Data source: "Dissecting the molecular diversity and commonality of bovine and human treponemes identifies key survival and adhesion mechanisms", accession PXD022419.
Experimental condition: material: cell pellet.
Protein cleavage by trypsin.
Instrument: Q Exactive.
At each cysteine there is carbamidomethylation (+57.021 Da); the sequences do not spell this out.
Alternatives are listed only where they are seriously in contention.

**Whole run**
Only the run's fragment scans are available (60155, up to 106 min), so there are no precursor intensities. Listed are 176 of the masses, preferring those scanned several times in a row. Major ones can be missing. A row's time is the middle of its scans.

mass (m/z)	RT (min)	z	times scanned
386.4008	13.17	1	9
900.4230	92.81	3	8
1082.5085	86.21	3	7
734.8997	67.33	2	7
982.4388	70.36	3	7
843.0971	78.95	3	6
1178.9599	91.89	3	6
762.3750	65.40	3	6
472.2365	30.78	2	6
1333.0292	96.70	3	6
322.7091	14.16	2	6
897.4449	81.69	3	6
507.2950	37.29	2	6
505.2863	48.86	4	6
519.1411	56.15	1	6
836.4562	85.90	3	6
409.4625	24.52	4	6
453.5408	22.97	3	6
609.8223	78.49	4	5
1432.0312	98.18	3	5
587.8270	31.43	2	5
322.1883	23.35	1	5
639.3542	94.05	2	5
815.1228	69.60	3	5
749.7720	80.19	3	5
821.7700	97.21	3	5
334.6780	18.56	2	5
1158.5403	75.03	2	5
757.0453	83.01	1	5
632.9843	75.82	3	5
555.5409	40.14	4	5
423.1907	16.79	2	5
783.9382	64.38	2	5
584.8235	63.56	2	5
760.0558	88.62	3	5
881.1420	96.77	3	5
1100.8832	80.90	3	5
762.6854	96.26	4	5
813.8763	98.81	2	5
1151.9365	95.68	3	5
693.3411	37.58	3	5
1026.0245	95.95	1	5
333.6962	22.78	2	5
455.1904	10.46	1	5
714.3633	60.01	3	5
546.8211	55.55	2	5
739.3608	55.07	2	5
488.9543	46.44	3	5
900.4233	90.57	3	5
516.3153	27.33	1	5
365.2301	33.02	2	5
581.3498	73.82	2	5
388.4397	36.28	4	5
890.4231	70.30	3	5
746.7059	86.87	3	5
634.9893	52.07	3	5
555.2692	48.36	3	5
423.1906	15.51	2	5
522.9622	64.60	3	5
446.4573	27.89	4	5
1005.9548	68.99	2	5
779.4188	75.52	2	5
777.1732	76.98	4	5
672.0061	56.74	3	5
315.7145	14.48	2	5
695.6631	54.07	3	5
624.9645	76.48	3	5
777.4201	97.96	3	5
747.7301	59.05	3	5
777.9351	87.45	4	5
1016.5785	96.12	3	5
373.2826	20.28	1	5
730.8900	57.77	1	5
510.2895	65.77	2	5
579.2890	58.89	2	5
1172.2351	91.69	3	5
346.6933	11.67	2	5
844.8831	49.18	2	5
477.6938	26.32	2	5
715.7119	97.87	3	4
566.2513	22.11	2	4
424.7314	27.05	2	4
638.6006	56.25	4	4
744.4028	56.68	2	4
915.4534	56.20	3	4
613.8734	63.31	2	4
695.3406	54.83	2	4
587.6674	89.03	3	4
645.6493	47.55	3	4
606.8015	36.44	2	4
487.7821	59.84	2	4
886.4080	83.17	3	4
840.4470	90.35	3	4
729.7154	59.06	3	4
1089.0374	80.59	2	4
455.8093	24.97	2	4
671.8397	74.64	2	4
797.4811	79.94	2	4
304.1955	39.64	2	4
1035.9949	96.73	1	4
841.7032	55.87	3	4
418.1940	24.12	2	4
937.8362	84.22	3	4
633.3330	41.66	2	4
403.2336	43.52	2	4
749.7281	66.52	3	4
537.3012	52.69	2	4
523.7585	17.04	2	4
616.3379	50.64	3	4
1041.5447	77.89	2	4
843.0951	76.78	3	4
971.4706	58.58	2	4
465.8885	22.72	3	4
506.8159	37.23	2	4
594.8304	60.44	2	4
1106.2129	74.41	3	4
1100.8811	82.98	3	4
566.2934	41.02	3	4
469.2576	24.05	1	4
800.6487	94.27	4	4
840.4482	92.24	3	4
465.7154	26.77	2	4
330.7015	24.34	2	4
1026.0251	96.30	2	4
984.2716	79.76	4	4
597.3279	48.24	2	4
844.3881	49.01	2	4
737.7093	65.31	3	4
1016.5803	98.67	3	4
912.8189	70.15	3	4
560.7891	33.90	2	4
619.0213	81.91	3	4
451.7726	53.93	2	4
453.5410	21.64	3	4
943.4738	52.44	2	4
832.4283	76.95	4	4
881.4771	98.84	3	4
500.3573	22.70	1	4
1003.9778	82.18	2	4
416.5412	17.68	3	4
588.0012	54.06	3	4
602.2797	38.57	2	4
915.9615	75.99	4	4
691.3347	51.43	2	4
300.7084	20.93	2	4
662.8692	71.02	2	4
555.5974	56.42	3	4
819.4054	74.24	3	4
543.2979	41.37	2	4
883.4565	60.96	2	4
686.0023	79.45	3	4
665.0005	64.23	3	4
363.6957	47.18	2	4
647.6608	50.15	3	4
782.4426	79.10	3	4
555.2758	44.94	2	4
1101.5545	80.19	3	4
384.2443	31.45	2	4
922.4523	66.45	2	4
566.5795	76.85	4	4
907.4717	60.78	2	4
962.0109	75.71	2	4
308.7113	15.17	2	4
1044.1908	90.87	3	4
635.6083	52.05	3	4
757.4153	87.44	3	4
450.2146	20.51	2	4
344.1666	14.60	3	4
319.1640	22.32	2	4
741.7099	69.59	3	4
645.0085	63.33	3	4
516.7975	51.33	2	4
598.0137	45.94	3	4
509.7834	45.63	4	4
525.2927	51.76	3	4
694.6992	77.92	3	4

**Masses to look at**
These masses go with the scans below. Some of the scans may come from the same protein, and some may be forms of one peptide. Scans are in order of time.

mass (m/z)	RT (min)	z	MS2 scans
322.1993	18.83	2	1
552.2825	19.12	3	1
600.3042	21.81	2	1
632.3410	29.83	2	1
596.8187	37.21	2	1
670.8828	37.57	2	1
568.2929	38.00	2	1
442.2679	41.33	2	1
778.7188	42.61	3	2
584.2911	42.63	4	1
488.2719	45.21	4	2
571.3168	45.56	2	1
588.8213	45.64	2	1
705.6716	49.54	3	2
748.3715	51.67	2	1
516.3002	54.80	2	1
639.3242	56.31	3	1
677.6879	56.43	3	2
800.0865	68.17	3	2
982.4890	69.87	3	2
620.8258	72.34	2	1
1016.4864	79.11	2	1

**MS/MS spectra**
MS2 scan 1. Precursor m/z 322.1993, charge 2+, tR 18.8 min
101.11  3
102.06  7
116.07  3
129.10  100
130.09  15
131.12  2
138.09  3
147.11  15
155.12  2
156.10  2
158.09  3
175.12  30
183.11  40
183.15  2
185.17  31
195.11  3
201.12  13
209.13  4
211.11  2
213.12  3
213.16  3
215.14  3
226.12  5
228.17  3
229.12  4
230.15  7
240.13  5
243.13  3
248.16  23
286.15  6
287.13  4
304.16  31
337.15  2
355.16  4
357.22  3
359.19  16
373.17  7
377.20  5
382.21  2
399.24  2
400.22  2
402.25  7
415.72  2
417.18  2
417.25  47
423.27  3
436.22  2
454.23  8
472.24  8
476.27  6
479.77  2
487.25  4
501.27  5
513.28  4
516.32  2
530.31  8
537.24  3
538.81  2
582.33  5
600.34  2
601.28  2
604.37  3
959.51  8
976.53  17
Identified fragments: no ion series assigned
Ranking: unknown

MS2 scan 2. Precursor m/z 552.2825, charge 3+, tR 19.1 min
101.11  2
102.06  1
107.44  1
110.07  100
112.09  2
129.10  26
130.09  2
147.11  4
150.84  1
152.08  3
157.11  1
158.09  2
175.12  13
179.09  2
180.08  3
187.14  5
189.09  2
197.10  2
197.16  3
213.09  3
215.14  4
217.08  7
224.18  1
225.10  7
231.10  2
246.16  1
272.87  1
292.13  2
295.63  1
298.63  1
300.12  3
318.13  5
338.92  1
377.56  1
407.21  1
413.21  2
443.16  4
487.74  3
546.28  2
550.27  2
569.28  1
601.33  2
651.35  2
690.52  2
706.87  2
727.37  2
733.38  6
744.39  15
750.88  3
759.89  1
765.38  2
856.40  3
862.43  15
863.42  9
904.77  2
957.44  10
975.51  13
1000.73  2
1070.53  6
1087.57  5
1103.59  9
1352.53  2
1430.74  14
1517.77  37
Identified fragments: 102.06 = imm E, 110.07 = imm H, 112.09 = imm R-NH3, 157.11 = y1-H2O, 158.09 = y1-NH3, 175.12 = y1, 187.14 = int TI-CO, 189.09 = int SE-CO, 197.10 = a2, 213.09 = int ET-H2O, 215.14 = int TI, 217.08 = int SE, 225.10 = b2, 231.10 = int ET, 246.16 = y2, 300.12 = int SET-H2O, 318.13 = int SET, 487.74 = y8++, 546.28 = precursor-H2O+++, 550.27 = b5-H2O, 651.35 = y11++, 706.87 = y12-H2O++, 727.37 = y6-NH3, 744.39 = y6, 750.88 = y13-NH3++, 856.40 = y7-NH3, 957.44 = y8-NH3, 1070.53 = y9-NH3, 1087.57 = y9, 1430.74 = y12, 1517.77 = y13
Ranking:
1) HSETIITENRNNAR	secure, 99%

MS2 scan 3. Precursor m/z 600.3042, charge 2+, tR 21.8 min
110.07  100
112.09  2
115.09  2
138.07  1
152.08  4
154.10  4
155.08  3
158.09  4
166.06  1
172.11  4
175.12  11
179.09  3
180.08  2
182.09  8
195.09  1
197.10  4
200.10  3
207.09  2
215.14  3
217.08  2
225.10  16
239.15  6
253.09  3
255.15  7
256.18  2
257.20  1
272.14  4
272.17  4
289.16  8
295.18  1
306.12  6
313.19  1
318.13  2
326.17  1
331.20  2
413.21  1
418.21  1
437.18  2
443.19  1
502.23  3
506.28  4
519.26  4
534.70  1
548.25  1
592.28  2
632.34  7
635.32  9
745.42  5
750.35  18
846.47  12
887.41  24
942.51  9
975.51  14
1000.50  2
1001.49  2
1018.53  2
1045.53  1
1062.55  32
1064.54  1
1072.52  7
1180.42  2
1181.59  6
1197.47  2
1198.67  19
Relative to scan 2, the neutral mass is about 455.23 Da lighter. The peaks in common include that scan's b2 and y1. Moved by the same mass: that scan's y6 to 289.16 (y2 here), y9 to 632.34 (y5 here), y12 to 975.51 (y8 here), y13 to 1062.55 (y9 here).
Identified fragments: 110.07 = imm H, 112.09 = imm R-NH3, 158.09 = y1-NH3, 175.12 = y1, 197.10 = a2, 207.09 = b2-H2O, 215.14 = int TI, 217.08 = int SE, 225.10 = b2, 272.14 = y2-NH3, 289.16 = y2, 418.21 = y3, 437.18 = b4-H2O, 502.23 = y4-NH3, 519.26 = y4, 632.34 = y5, 745.42 = y6, 846.47 = y7, 975.51 = y8, 1045.53 = y9-NH3, 1062.55 = y9
Ranking:
1) HSETIITENR	secure, 99%

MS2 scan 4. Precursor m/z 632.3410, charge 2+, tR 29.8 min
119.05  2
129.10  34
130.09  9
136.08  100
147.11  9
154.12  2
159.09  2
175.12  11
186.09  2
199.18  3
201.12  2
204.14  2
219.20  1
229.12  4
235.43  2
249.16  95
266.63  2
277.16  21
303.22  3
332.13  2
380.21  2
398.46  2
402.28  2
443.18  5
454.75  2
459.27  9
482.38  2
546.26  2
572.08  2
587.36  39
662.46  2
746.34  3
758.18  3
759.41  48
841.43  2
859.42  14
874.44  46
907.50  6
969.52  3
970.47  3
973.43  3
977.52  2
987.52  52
Identified fragments: 129.10 = y1-H2O, 130.09 = y1-NH3, 136.08 = imm Y, 147.11 = y1, 186.09 = int GQ, 201.12 = int ID-CO, 229.12 = int ID, 249.16 = a2, 277.16 = b2, 303.22 = y2, 380.21 = y7++, 402.28 = y3, 587.36 = y5, 759.41 = y7, 874.44 = y8, 969.52 = y9-H2O, 987.52 = y9
Ranking:
1) YIIDGDGQVRK	secure, 99%

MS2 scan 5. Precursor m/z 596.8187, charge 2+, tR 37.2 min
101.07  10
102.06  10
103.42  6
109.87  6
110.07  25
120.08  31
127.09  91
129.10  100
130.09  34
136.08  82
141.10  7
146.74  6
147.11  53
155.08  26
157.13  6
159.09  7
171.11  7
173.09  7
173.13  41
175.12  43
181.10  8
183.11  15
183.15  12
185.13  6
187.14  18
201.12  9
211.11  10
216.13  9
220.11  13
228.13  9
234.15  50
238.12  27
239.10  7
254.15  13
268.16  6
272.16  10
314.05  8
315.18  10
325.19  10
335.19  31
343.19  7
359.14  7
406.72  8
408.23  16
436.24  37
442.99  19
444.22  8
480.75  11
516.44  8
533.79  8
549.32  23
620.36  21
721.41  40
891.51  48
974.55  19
Identified fragments: 127.09 = a2, 129.10 = y1-H2O, 130.09 = y1-NH3, 147.11 = y1, 155.08 = b2, 157.13 = int AL-CO, 171.11 = int GL, 173.09 = int TA, 185.13 = int AL, 216.13 = y2-H2O, 234.15 = y2, 238.12 = b3-CH4SO, 254.15 = int GLT-H2O, 272.16 = int GLT, 335.19 = y3, 359.14 = b4, 408.23 = b5-CH4SO, 436.24 = y4, 549.32 = y5, 620.36 = y6, 721.41 = y7, 891.51 = y9, 974.55 = y10-CH4SO
Ranking:
1) GPM(ox)GLTALTTSK	secure, 99%

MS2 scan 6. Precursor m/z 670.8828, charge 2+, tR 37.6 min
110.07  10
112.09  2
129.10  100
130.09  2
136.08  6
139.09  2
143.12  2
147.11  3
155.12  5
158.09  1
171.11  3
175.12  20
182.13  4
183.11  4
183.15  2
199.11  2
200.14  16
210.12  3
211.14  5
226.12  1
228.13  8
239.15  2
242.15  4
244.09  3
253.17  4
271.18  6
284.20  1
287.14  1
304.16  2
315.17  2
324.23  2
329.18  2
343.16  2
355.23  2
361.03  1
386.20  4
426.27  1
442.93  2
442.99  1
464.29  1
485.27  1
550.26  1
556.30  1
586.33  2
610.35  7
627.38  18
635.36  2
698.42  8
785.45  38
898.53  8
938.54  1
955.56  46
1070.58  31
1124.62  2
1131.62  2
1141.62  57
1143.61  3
Identified fragments: 112.09 = imm R-NH3, 143.12 = int GL-CO, 158.09 = y1-NH3, 171.11 = int GL, 175.12 = y1, 182.13 = b2-H2O, 183.11 = b2-NH3, 183.15 = int PL-CO, 200.14 = b2, 211.14 = int PL, 244.09 = int ADG, 253.17 = b3-H2O, 271.18 = b3, 287.14 = y2-NH3, 304.16 = y2, 315.17 = int KAD, 324.23 = int PLI, 329.18 = int GLSA, 386.20 = b4, 556.30 = b6, 610.35 = y5-NH3, 627.38 = y5, 635.36 = y12++, 698.42 = y6, 785.45 = y7, 898.53 = y8, 938.54 = y9-NH3, 955.56 = y9, 1070.58 = y10, 1141.62 = y11
Ranking:
1) AKADGLSAPLIER	secure, 99%

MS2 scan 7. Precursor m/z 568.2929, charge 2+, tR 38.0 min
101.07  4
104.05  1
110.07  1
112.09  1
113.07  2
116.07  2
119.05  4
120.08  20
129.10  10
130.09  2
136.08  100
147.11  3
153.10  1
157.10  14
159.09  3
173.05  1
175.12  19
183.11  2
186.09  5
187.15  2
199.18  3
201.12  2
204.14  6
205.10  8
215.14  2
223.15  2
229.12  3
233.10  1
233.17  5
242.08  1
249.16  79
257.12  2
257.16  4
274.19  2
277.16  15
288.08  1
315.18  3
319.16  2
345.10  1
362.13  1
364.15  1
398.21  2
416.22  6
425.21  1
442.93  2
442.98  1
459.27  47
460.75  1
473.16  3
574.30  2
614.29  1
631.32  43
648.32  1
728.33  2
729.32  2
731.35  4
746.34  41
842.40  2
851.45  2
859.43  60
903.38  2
Compared with scan 4, this peptide measures about 128.10 Da lighter. Shared peaks include scan 4's b2. Shifted by that mass: scan 4's y2 to 175.12 (y1 here), y3 to 274.19 (y2 here), y5 to 459.27 (y4 here), y7 to 631.32 (y6 here), y8 to 746.34 (y7 here).
Identified fragments: 101.07 = imm Q, 112.09 = imm R-NH3, 136.08 = imm Y, 173.05 = int DG, 175.12 = y1, 186.09 = int GQ, 201.12 = int ID-CO, 229.12 = int ID, 249.16 = a2, 257.16 = y2-NH3, 274.19 = y2, 277.16 = b2, 345.10 = int DGDG, 459.27 = y4, 574.30 = y5, 614.29 = y6-NH3, 631.32 = y6, 728.33 = y7-H2O, 729.32 = y7-NH3, 746.34 = y7, 842.40 = y8-NH3, 859.43 = y8
Ranking:
1) YIIDGDGQVR	secure, 98%

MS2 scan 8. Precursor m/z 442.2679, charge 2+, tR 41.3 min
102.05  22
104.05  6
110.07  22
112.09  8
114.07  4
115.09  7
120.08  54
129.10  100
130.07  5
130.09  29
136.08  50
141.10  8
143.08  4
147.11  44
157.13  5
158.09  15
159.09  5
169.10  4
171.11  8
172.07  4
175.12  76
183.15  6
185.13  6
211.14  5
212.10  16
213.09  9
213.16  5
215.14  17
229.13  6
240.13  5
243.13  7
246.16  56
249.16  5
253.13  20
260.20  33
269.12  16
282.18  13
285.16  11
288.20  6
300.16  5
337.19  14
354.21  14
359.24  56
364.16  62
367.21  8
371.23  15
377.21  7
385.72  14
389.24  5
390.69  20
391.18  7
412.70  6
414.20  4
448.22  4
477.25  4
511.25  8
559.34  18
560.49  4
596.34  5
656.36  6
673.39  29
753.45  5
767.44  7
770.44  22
Identified fragments: 102.05 = imm E, 129.10 = y1-H2O, 130.09 = y1-NH3, 147.11 = y1, 183.15 = a2, 211.14 = b2, 260.20 = y2, 269.12 = int PNG, 285.16 = int NGL, 300.16 = int GLE, 371.23 = y3-H2O, 377.21 = y7-NH3++, 385.72 = y7++, 389.24 = y3, 414.20 = int NGLE, 511.25 = int PNGLE, 559.34 = y5, 656.36 = y6-NH3, 673.39 = y6, 770.44 = y7
Ranking:
1) LPNGLELK	secure, 99%

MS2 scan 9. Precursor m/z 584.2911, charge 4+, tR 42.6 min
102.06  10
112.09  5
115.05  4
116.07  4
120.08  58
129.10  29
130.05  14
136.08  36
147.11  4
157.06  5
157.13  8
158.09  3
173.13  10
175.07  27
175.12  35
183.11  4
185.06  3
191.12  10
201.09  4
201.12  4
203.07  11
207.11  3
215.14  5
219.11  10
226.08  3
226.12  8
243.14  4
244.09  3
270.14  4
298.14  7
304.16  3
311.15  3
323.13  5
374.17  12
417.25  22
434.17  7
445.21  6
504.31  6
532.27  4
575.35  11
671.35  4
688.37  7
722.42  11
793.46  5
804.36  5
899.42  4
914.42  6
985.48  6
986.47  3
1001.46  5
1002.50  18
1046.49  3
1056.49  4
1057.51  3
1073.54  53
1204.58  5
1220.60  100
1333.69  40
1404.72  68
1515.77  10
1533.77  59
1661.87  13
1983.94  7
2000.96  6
Identified fragments: 102.06 = imm E, 112.09 = imm R-NH3, 120.08 = imm F, 158.09 = y1-NH3, 173.13 = int SL-CO, 175.07 = a2, 175.12 = y1, 183.11 = int SL-H2O, 185.06 = b2-H2O, 191.12 = int FA-CO, 201.09 = int EA, 201.12 = int SL, 203.07 = b2, 215.14 = int LE-CO, 219.11 = int FA, 226.08 = int EN-H2O, 243.14 = int LE, 244.09 = int EN, 298.14 = b3-H2O, 304.16 = y2, 417.25 = y3, 532.27 = y4, 671.35 = y5-NH3, 688.37 = y5, 985.48 = y8-NH3, 1001.46 = b9, 1002.50 = y8, 1073.54 = y9, 1220.60 = y10, 1333.69 = y11, 1404.72 = y12, 1515.77 = y13-H2O, 1533.77 = y13, 1661.87 = y14
Ranking:
1) DSLENNKEAIFAANERDIER	secure, 99%

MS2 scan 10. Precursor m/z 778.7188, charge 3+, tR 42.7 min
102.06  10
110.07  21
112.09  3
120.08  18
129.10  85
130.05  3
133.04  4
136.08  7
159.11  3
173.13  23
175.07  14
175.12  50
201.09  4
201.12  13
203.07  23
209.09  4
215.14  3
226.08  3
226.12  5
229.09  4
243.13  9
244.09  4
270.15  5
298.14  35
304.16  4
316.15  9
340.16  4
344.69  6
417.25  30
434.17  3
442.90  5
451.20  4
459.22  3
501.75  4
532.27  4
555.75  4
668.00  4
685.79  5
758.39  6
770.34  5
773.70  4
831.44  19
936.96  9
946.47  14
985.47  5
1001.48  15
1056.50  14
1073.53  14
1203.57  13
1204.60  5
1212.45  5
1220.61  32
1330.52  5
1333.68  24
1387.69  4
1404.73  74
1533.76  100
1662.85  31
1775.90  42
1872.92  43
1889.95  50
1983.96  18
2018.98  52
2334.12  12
The same neutral mass as scan 9, at another charge and at about the same time. Recurring here: that scan's y2, y3, y4, y9, y10, y11, y12 and y13.
Identified fragments: 102.06 = imm E, 112.09 = imm R-NH3, 120.08 = imm F, 173.13 = int SL-CO, 175.07 = a2, 175.12 = y1, 201.09 = int EA, 201.12 = int SL, 203.07 = b2, 215.14 = int LE-CO, 226.08 = int EN-H2O, 229.09 = int NN, 243.13 = int LE, 244.09 = int EN, 298.14 = b3-H2O, 304.16 = y2, 316.15 = b3, 344.69 = y5++, 417.25 = y3, 501.75 = y8++, 532.27 = y4, 758.39 = y13-H2O++, 831.44 = y14++, 936.96 = y16-NH3++, 985.47 = y8-NH3, 1001.48 = y17-NH3++, 1056.50 = y9-NH3, 1073.53 = y9, 1203.57 = y10-NH3, 1220.61 = y10, 1333.68 = y11, 1387.69 = y12-NH3, 1404.73 = y12, 1533.76 = y13, 1775.90 = y15, 1872.92 = y16-NH3, 1889.95 = y16, 2018.98 = y17, 2334.12 = precursor
Ranking:
1) DSLENNKEAIFAANERDIER	secure, 99%

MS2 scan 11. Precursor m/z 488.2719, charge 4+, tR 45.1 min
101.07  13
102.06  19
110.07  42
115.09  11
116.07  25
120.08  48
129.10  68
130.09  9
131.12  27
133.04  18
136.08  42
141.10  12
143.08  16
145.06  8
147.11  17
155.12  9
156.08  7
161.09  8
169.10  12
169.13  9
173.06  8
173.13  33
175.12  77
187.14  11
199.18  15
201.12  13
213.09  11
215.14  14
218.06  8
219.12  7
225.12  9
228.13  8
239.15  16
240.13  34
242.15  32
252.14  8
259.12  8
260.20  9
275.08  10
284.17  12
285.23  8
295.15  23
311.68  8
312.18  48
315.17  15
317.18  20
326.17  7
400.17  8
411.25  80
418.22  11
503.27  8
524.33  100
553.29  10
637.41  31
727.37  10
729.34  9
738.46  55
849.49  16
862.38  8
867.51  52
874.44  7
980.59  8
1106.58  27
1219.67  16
Identified fragments: 101.07 = imm Q, 102.06 = imm E, 110.07 = imm H, 115.09 = int AA-CO, 133.04 = imm C(cam), 141.10 = int PA-CO, 143.08 = int AA, 169.10 = int PA, 173.13 = int SI-CO, 175.12 = y1, 187.14 = int TL-CO, 201.12 = int SI, 215.14 = int TL, 225.12 = b2-NH3, 240.13 = int PAA, 242.15 = b2, 275.08 = int CN, 295.15 = y2-NH3, 312.18 = y2, 315.17 = int NSI, 400.17 = int PAAC, 411.25 = y3, 524.33 = y4, 637.41 = y5, 738.46 = y6, 849.49 = y7-H2O, 867.51 = y7, 980.59 = y8
Ranking:
1) LQKPAACNSIETLLVHR	secure, 99%

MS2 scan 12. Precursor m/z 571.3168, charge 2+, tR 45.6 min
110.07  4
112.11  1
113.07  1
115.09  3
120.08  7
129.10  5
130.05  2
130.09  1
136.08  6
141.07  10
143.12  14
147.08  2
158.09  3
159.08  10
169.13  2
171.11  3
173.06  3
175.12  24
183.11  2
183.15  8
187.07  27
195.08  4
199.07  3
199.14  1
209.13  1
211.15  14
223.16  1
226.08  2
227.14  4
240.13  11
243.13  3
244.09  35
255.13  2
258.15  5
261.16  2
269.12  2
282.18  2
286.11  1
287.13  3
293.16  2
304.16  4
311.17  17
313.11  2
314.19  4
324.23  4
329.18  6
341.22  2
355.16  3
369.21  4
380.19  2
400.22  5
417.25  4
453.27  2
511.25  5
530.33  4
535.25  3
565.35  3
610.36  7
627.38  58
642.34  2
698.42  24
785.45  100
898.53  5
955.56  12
Relative to scan 6, the neutral mass is about 199.13 Da lighter. Shared peaks include that scan's y1, y2, y5, y6, y7, y8 and y9. Shifted by that mass: scan 6's b4 to 187.07 (b2 here).
Identified fragments: 143.12 = int GL-CO, 158.09 = y1-NH3, 159.08 = a2, 171.11 = int GL, 173.06 = int DG, 175.12 = y1, 183.15 = int PL-CO, 187.07 = b2, 211.15 = int PL, 226.08 = b3-H2O, 240.13 = int GLS-H2O, 243.13 = int IE, 244.09 = b3, 258.15 = int GLS, 282.18 = int APL, 287.13 = y2-NH3, 304.16 = y2, 314.19 = y5++, 324.23 = int PLI, 329.18 = int GLSA, 369.21 = int LSAP, 400.22 = y3-NH3, 417.25 = y3, 453.27 = int PLIE, 530.33 = y4, 610.36 = y5-NH3, 627.38 = y5, 698.42 = y6, 785.45 = y7, 898.53 = y8, 955.56 = y9
Ranking:
1) ADGLSAPLIER	secure, 99%

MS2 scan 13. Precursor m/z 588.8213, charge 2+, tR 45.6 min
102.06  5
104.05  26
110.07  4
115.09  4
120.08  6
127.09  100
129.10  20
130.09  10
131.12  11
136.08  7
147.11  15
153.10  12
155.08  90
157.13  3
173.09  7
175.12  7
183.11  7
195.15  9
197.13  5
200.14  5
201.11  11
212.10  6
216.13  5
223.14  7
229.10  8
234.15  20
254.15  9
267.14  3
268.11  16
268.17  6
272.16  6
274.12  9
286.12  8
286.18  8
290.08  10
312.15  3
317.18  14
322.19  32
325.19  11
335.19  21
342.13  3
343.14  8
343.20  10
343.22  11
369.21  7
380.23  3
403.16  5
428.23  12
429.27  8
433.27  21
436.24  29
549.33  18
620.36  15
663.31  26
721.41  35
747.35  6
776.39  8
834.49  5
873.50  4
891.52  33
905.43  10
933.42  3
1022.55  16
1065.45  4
Against scan 5, this peptide measures about 15.99 Da lighter. The peaks in common include scan 5's y1, y2, y3, y4, y5, y6, y7 and y9. Shifted by that mass: that scan's b4 to 343.14.
Identified fragments: 104.05 = imm M, 127.09 = a2, 129.10 = y1-H2O, 130.09 = y1-NH3, 147.11 = y1, 155.08 = b2, 173.09 = int TA, 201.11 = int PM-CO, 216.13 = y2-H2O, 229.10 = int PM, 234.15 = y2, 254.15 = int GLT-H2O, 268.11 = b3-H2O, 268.17 = int LTA-H2O, 272.16 = int GLT, 286.12 = b3, 286.18 = int LTA, 317.18 = y3-H2O, 335.19 = y3, 343.14 = b4, 343.20 = int GLTA, 436.24 = y4, 549.33 = y5, 620.36 = y6, 721.41 = y7, 834.49 = y8, 873.50 = y9-H2O, 891.52 = y9, 1022.55 = y10
Ranking:
1) GPMGLTALTTSK	secure, 99%
Apparently also in the isolation window: ICEIPEDFR, 2+, precursor 589.78. Ions: 175.12 = y1, 274.12 = b2, 322.19 = y2, 403.16 = b3, 663.31 = y5, 776.39 = y6, 905.43 = y7

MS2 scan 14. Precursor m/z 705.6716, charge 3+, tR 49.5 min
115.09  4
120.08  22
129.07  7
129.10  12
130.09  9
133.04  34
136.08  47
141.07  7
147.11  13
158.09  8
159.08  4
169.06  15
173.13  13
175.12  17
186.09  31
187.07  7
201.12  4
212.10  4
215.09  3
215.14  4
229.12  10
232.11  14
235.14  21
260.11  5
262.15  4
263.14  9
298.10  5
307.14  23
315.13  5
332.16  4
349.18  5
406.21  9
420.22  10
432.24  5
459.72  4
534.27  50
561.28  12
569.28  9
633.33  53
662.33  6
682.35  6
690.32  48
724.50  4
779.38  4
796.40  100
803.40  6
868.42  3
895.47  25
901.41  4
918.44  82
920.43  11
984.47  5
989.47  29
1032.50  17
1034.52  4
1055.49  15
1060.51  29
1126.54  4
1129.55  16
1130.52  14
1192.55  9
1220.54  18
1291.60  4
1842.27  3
Identified fragments: 120.08 = imm F, 133.04 = imm C(cam), 136.08 = imm Y, 141.07 = int AS-H2O, 158.09 = y1-NH3, 159.08 = int AS, 175.12 = y1, 187.07 = int DA, 201.12 = int ID-CO, 229.12 = int ID, 232.11 = int CV-CO, 235.14 = int VY-CO, 260.11 = int CV, 262.15 = y2, 263.14 = int VY, 332.16 = y3-NH3, 349.18 = y3, 420.22 = y4, 432.24 = b3, 459.72 = b7++, 534.27 = y5, 561.28 = b4, 633.33 = y6, 662.33 = a5, 690.32 = b5, 779.38 = y7-NH3, 796.40 = y7, 803.40 = b6, 895.47 = y8, 901.41 = b7-NH3, 918.44 = b7, 989.47 = b8, 1055.49 = y9, 1060.51 = b9, 1126.54 = y10, 1192.55 = a10, 1220.54 = b10
Ranking:
1) RFQEEIDAACVYVNASSR	secure, 99%
Apparently also in the isolation window: GQELGNMLYVCK, 2+, precursor 706.34. Ions: 147.11 = y1, 186.09 = b2, 307.14 = y2, 315.13 = b3, 406.21 = y3, 569.28 = y4, 984.47 = y8

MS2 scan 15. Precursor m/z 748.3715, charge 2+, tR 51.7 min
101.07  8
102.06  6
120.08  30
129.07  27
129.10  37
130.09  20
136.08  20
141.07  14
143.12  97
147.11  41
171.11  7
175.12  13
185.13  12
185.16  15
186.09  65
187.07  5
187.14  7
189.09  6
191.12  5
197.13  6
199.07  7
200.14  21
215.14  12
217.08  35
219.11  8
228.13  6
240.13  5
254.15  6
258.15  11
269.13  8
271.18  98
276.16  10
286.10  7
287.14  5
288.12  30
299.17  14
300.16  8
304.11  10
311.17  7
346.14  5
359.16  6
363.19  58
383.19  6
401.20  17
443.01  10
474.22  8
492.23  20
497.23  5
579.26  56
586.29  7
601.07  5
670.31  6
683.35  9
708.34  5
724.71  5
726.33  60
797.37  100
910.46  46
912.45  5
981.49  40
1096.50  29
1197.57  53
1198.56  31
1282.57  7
Identified fragments: 101.07 = a2, 102.06 = imm E, 120.08 = imm F, 129.07 = b2, 129.10 = y1-H2O, 130.09 = y1-NH3, 143.12 = int GI-CO, 147.11 = y1, 171.11 = int GI, 185.13 = int AI, 186.09 = b3, 187.07 = int DA, 187.14 = int IT-CO, 189.09 = int TD-CO, 191.12 = int AF-CO, 197.13 = int IT-H2O, 199.07 = int TD-H2O, 215.14 = int IT, 217.08 = int TD, 219.11 = int AF, 228.13 = int GGI, 258.15 = y2-H2O, 271.18 = a4, 276.16 = y2, 286.10 = int SES-H2O, 288.12 = int TDA, 299.17 = b4, 300.16 = int DAI, 304.11 = int SES, 363.19 = y3, 401.20 = int ITDA, 474.22 = y4-H2O, 492.23 = y4, 497.23 = b6-H2O, 579.26 = y5, 586.29 = b7, 726.33 = y6, 797.37 = y7, 910.46 = y8, 981.49 = y9, 1096.50 = y10, 1197.57 = y11
Ranking:
1) AGGITDAIAFSESEK	secure, 99%

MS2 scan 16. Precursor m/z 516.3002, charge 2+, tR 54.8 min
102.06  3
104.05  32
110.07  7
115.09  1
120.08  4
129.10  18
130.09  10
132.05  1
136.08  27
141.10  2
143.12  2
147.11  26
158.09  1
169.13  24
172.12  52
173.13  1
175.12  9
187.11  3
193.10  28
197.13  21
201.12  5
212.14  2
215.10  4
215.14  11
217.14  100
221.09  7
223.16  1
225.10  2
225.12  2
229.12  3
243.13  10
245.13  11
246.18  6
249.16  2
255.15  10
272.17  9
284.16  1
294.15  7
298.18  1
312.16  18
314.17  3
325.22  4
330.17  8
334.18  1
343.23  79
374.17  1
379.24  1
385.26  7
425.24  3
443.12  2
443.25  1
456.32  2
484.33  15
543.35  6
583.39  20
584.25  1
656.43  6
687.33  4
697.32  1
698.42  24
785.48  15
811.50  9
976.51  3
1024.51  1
Identified fragments: 136.08 = imm Y, 158.09 = y1-NH3, 175.12 = y1, 193.10 = a2, 221.09 = b2, 255.15 = y2-NH3, 272.17 = y2, 314.17 = int DVV, 334.18 = b3, 385.26 = y3, 484.33 = y4, 583.39 = y5, 698.42 = y6, 811.50 = y7
Ranking:
1) GYIDVVLPR	secure, 99%
Apparently also in the isolation window: MIEISIPVK, 2+, precursor 515.31. Ions: 147.11 = y1, 245.13 = b2, 246.18 = y2, 343.23 = y3, 374.17 = b3, 456.32 = y4, 543.35 = y5, 656.43 = y6, 785.48 = y7

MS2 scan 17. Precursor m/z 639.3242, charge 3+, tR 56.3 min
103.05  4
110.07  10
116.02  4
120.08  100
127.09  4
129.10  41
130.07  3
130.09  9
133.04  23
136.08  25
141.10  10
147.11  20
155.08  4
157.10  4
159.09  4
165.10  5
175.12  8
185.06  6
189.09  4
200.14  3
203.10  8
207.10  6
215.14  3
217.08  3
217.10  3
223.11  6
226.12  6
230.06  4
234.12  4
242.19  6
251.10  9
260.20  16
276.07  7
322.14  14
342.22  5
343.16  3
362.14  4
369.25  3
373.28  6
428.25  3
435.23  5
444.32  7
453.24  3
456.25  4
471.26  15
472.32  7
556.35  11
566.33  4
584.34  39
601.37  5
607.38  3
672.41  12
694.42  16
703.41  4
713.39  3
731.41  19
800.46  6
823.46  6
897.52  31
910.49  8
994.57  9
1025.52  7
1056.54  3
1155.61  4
Identified fragments: 120.08 = imm F, 129.10 = y1-H2O, 130.09 = y1-NH3, 133.04 = imm C(cam), 136.08 = imm Y, 147.11 = y1, 157.10 = int GV, 223.11 = int SY-CO, 226.12 = b3-NH3, 251.10 = int SY, 260.20 = y2, 276.07 = int CD, 322.14 = int SYA, 342.22 = b4, 343.16 = int GGVE, 373.28 = y3, 435.23 = int SYAI, 444.32 = y4, 453.24 = b5-H2O, 471.26 = b5, 556.35 = a6, 566.33 = b6-H2O, 584.34 = b6, 607.38 = y5, 694.42 = y6, 703.41 = a7, 713.39 = b7-H2O, 731.41 = b7, 823.46 = y7, 910.49 = y8, 1025.52 = y9
Ranking:
1) KGGVELFCDSESYAILK	secure, 99%
Apparently also in the isolation window: LKDAYGAHVTVITMGPPQAEAILR, 4+, precursor 638.60. Ions: 175.12 = y1, 242.19 = b2, 428.25 = b4, 472.32 = y4, 601.37 = y5, 672.41 = y6, 800.46 = y7, 897.52 = y8, 994.57 = y9

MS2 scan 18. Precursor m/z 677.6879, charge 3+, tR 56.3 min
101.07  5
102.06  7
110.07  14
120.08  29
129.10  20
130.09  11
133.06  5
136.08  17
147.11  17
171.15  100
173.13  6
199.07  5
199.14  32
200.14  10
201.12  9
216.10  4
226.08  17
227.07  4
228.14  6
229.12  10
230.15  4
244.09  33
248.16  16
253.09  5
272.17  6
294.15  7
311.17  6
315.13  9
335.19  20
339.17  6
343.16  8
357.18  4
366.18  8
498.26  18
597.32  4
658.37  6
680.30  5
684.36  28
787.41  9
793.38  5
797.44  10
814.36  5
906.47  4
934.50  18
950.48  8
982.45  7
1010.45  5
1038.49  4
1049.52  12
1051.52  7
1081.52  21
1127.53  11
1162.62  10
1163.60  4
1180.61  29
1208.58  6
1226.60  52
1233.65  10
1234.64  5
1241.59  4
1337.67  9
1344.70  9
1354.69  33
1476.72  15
Identified fragments: 101.07 = imm Q, 102.06 = imm E, 110.07 = imm H, 129.10 = y1-H2O, 130.09 = y1-NH3, 136.08 = imm Y, 147.11 = y1, 171.15 = a2, 173.13 = int IS-CO, 199.14 = b2, 200.14 = int NI-CO, 201.12 = int IS, 216.10 = int EN-CO, 226.08 = int EN-H2O, 228.14 = int NI, 229.12 = int VE, 230.15 = y2-H2O, 244.09 = int EN, 248.16 = y2, 253.09 = int DH, 315.13 = int DQA, 335.19 = y3, 339.17 = int ENI-H2O, 343.16 = int VEN, 357.18 = int ENI, 366.18 = int LDH, 498.26 = y4, 597.32 = y5, 684.36 = y6, 797.44 = y7, 934.50 = y8, 1049.52 = y9, 1162.62 = y10, 1233.65 = y11
Ranking:
1) VVENIDQALDHISVYSTK	secure, 99%

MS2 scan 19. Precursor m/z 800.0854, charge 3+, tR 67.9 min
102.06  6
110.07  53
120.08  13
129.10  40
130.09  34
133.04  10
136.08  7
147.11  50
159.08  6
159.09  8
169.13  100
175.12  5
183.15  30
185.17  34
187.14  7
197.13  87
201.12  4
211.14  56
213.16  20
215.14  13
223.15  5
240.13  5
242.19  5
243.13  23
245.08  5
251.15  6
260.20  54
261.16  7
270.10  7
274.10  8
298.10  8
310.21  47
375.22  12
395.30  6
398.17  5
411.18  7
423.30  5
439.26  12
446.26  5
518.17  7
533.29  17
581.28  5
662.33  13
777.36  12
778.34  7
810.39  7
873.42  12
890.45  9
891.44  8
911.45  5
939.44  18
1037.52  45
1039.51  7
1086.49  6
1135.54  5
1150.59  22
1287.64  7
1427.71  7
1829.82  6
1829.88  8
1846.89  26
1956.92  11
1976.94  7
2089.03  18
Identified fragments: 102.06 = imm E, 110.07 = imm H, 120.08 = imm F, 129.10 = y1-H2O, 130.09 = y1-NH3, 133.04 = imm C(cam), 147.11 = y1, 159.08 = int TG, 169.13 = int PV-CO, 183.15 = a2, 185.17 = int VI-CO, 197.13 = int PV, 211.14 = b2, 213.16 = int VI, 215.14 = int IE-CO, 223.15 = int HI-CO, 242.19 = y2-H2O, 243.13 = int IE, 245.08 = int DE, 251.15 = int HI, 260.20 = y2, 261.16 = int IF, 270.10 = int CH-CO, 274.10 = int SAD, 298.10 = int CH, 310.21 = b3, 375.22 = y3, 395.30 = a4, 411.18 = int LCH, 423.30 = b4, 439.26 = int PVIE, 446.26 = y4, 533.29 = y5, 662.33 = y6, 777.36 = y7, 873.42 = y16++, 890.45 = y8, 1037.52 = y9, 1150.59 = y10, 1287.64 = y11, 1829.88 = y17-NH3, 1846.89 = y17, 2089.03 = y19
Ranking:
1) IPVIETGAGLCHIFIDESADLK	secure, 99%

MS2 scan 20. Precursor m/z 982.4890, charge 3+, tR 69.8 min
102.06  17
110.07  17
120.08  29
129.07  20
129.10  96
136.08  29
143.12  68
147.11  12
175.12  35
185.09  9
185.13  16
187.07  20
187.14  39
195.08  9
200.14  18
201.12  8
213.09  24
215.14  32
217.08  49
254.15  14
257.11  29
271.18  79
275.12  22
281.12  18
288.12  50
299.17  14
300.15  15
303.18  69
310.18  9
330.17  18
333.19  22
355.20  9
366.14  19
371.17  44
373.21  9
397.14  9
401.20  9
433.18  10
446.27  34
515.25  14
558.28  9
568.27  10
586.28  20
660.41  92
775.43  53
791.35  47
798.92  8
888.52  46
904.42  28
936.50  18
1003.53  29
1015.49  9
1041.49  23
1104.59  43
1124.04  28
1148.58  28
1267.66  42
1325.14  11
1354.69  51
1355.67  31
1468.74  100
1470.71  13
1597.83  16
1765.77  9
Compared with scan 15, the neutral mass is about 1449.72 Da heavier. Shared peaks include scan 15's b2, b4 and b7.
Identified fragments: 102.06 = imm E, 120.08 = imm F, 129.07 = b2, 136.08 = imm Y, 175.12 = y1, 185.13 = int AI, 187.07 = int DA, 187.14 = int IT-CO, 201.12 = int LS, 215.14 = int IT, 217.08 = int TD, 271.18 = y5-H2O++, 288.12 = int TDA, 299.17 = b4, 300.15 = int DAI, 330.17 = int ITD, 333.19 = y3, 401.20 = int ITDA, 446.27 = y4, 515.25 = b6, 568.27 = b7-H2O, 586.28 = b7, 660.41 = y6, 775.43 = y7, 798.92 = y14++, 888.52 = y8, 1104.59 = y10, 1124.04 = y20++, 1267.66 = y11, 1354.69 = y12, 1468.74 = y13
Ranking:
1) AGGITDAIAFSESEKNSYTDIDTILSAR	secure, 99%

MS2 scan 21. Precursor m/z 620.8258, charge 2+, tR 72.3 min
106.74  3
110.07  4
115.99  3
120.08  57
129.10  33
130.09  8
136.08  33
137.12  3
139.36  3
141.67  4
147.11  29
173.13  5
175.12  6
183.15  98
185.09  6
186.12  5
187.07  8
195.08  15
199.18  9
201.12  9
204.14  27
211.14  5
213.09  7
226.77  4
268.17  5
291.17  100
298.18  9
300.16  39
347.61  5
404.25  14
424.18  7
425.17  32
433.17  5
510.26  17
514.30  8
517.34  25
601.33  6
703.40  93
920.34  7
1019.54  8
Identified fragments: 129.10 = y1-H2O, 130.09 = y1-NH3, 147.11 = y1, 173.13 = int IS-CO, 183.15 = int PI-CO, 185.09 = a2, 186.12 = y2-H2O, 187.07 = int GE, 195.08 = b2-H2O, 201.12 = int IS, 204.14 = y2, 211.14 = int PI, 213.09 = b2, 268.17 = int PIG, 291.17 = y3, 300.16 = int IGE, 404.25 = y4, 425.17 = b4, 517.34 = y5, 703.40 = y7
Ranking:
1) (pyro)-QTDPIGELISGK	secure, 99%

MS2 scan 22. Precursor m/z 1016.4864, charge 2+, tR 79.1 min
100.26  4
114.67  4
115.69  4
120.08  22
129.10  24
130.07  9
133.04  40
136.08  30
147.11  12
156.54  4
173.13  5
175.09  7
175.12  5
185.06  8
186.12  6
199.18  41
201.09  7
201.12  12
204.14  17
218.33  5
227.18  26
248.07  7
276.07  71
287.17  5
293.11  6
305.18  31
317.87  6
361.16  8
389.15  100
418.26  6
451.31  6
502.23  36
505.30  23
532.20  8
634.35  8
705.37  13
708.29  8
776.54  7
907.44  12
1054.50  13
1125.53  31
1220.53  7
Identified fragments: 120.08 = imm F, 129.10 = y1-H2O, 133.04 = imm C(cam), 136.08 = imm Y, 147.11 = y1, 173.13 = int SL-CO, 186.12 = y2-H2O, 199.18 = a2, 201.09 = int EA, 201.12 = int SL, 204.14 = y2, 227.18 = b2, 248.07 = int CD-CO, 276.07 = int CD, 287.17 = y3-H2O, 293.11 = int YE, 305.18 = y3, 389.15 = int LCD, 418.26 = y4, 502.23 = b4, 505.30 = y5, 634.35 = y6, 705.37 = y7, 907.44 = b7, 1054.50 = y10, 1125.53 = b9
Ranking:
1) LLCDLYEAFSDAESLTGK	secure, 99%

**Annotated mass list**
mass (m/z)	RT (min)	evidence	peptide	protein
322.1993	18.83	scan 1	unknown	-
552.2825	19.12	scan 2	HSETIITENRNNAR	proA
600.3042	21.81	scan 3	HSETIITENR	proA
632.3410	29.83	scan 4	YIIDGDGQVRK	proA
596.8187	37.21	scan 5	GPM(ox)GLTALTTSK	proA
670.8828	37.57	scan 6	AKADGLSAPLIER	proA
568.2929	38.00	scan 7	YIIDGDGQVR	proA
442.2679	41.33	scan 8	LPNGLELK	proA
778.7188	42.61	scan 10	DSLENNKEAIFAANERDIER	proA
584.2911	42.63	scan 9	DSLENNKEAIFAANERDIER	proA
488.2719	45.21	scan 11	LQKPAACNSIETLLVHR	proA
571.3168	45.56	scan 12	ADGLSAPLIER	proA
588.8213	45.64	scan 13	GPMGLTALTTSK	proA
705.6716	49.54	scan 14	RFQEEIDAACVYVNASSR	proA
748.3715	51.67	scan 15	AGGITDAIAFSESEK	proA
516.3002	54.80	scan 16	GYIDVVLPR	proA
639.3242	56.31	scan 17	KGGVELFCDSESYAILK	proA
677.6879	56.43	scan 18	VVENIDQALDHISVYSTK	proA
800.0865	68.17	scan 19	IPVIETGAGLCHIFIDESADLK	proA
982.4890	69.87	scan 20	AGGITDAIAFSESEKNSYTDIDTILSAR	proA
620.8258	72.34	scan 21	(pyro)-QTDPIGELISGK	proA
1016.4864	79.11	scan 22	LLCDLYEAFSDAESLTGK	proA

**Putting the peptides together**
- Scans 2, 3, 4, 5, 6, 7, 8, 9, 10, 11, 12, 13, 14, 15, 16, 17, 18, 19, 20, 21 and 22: 19 peptides of Gamma-glutamyl phosphate reductase (proA, A0A0B7GY54, Treponema phagedenis). These scans cover residues 32-64, 85-96, 98-105, 165-201, 216-237, 248-264, 270-304, 333-382 and 406-428 of its 428 residues.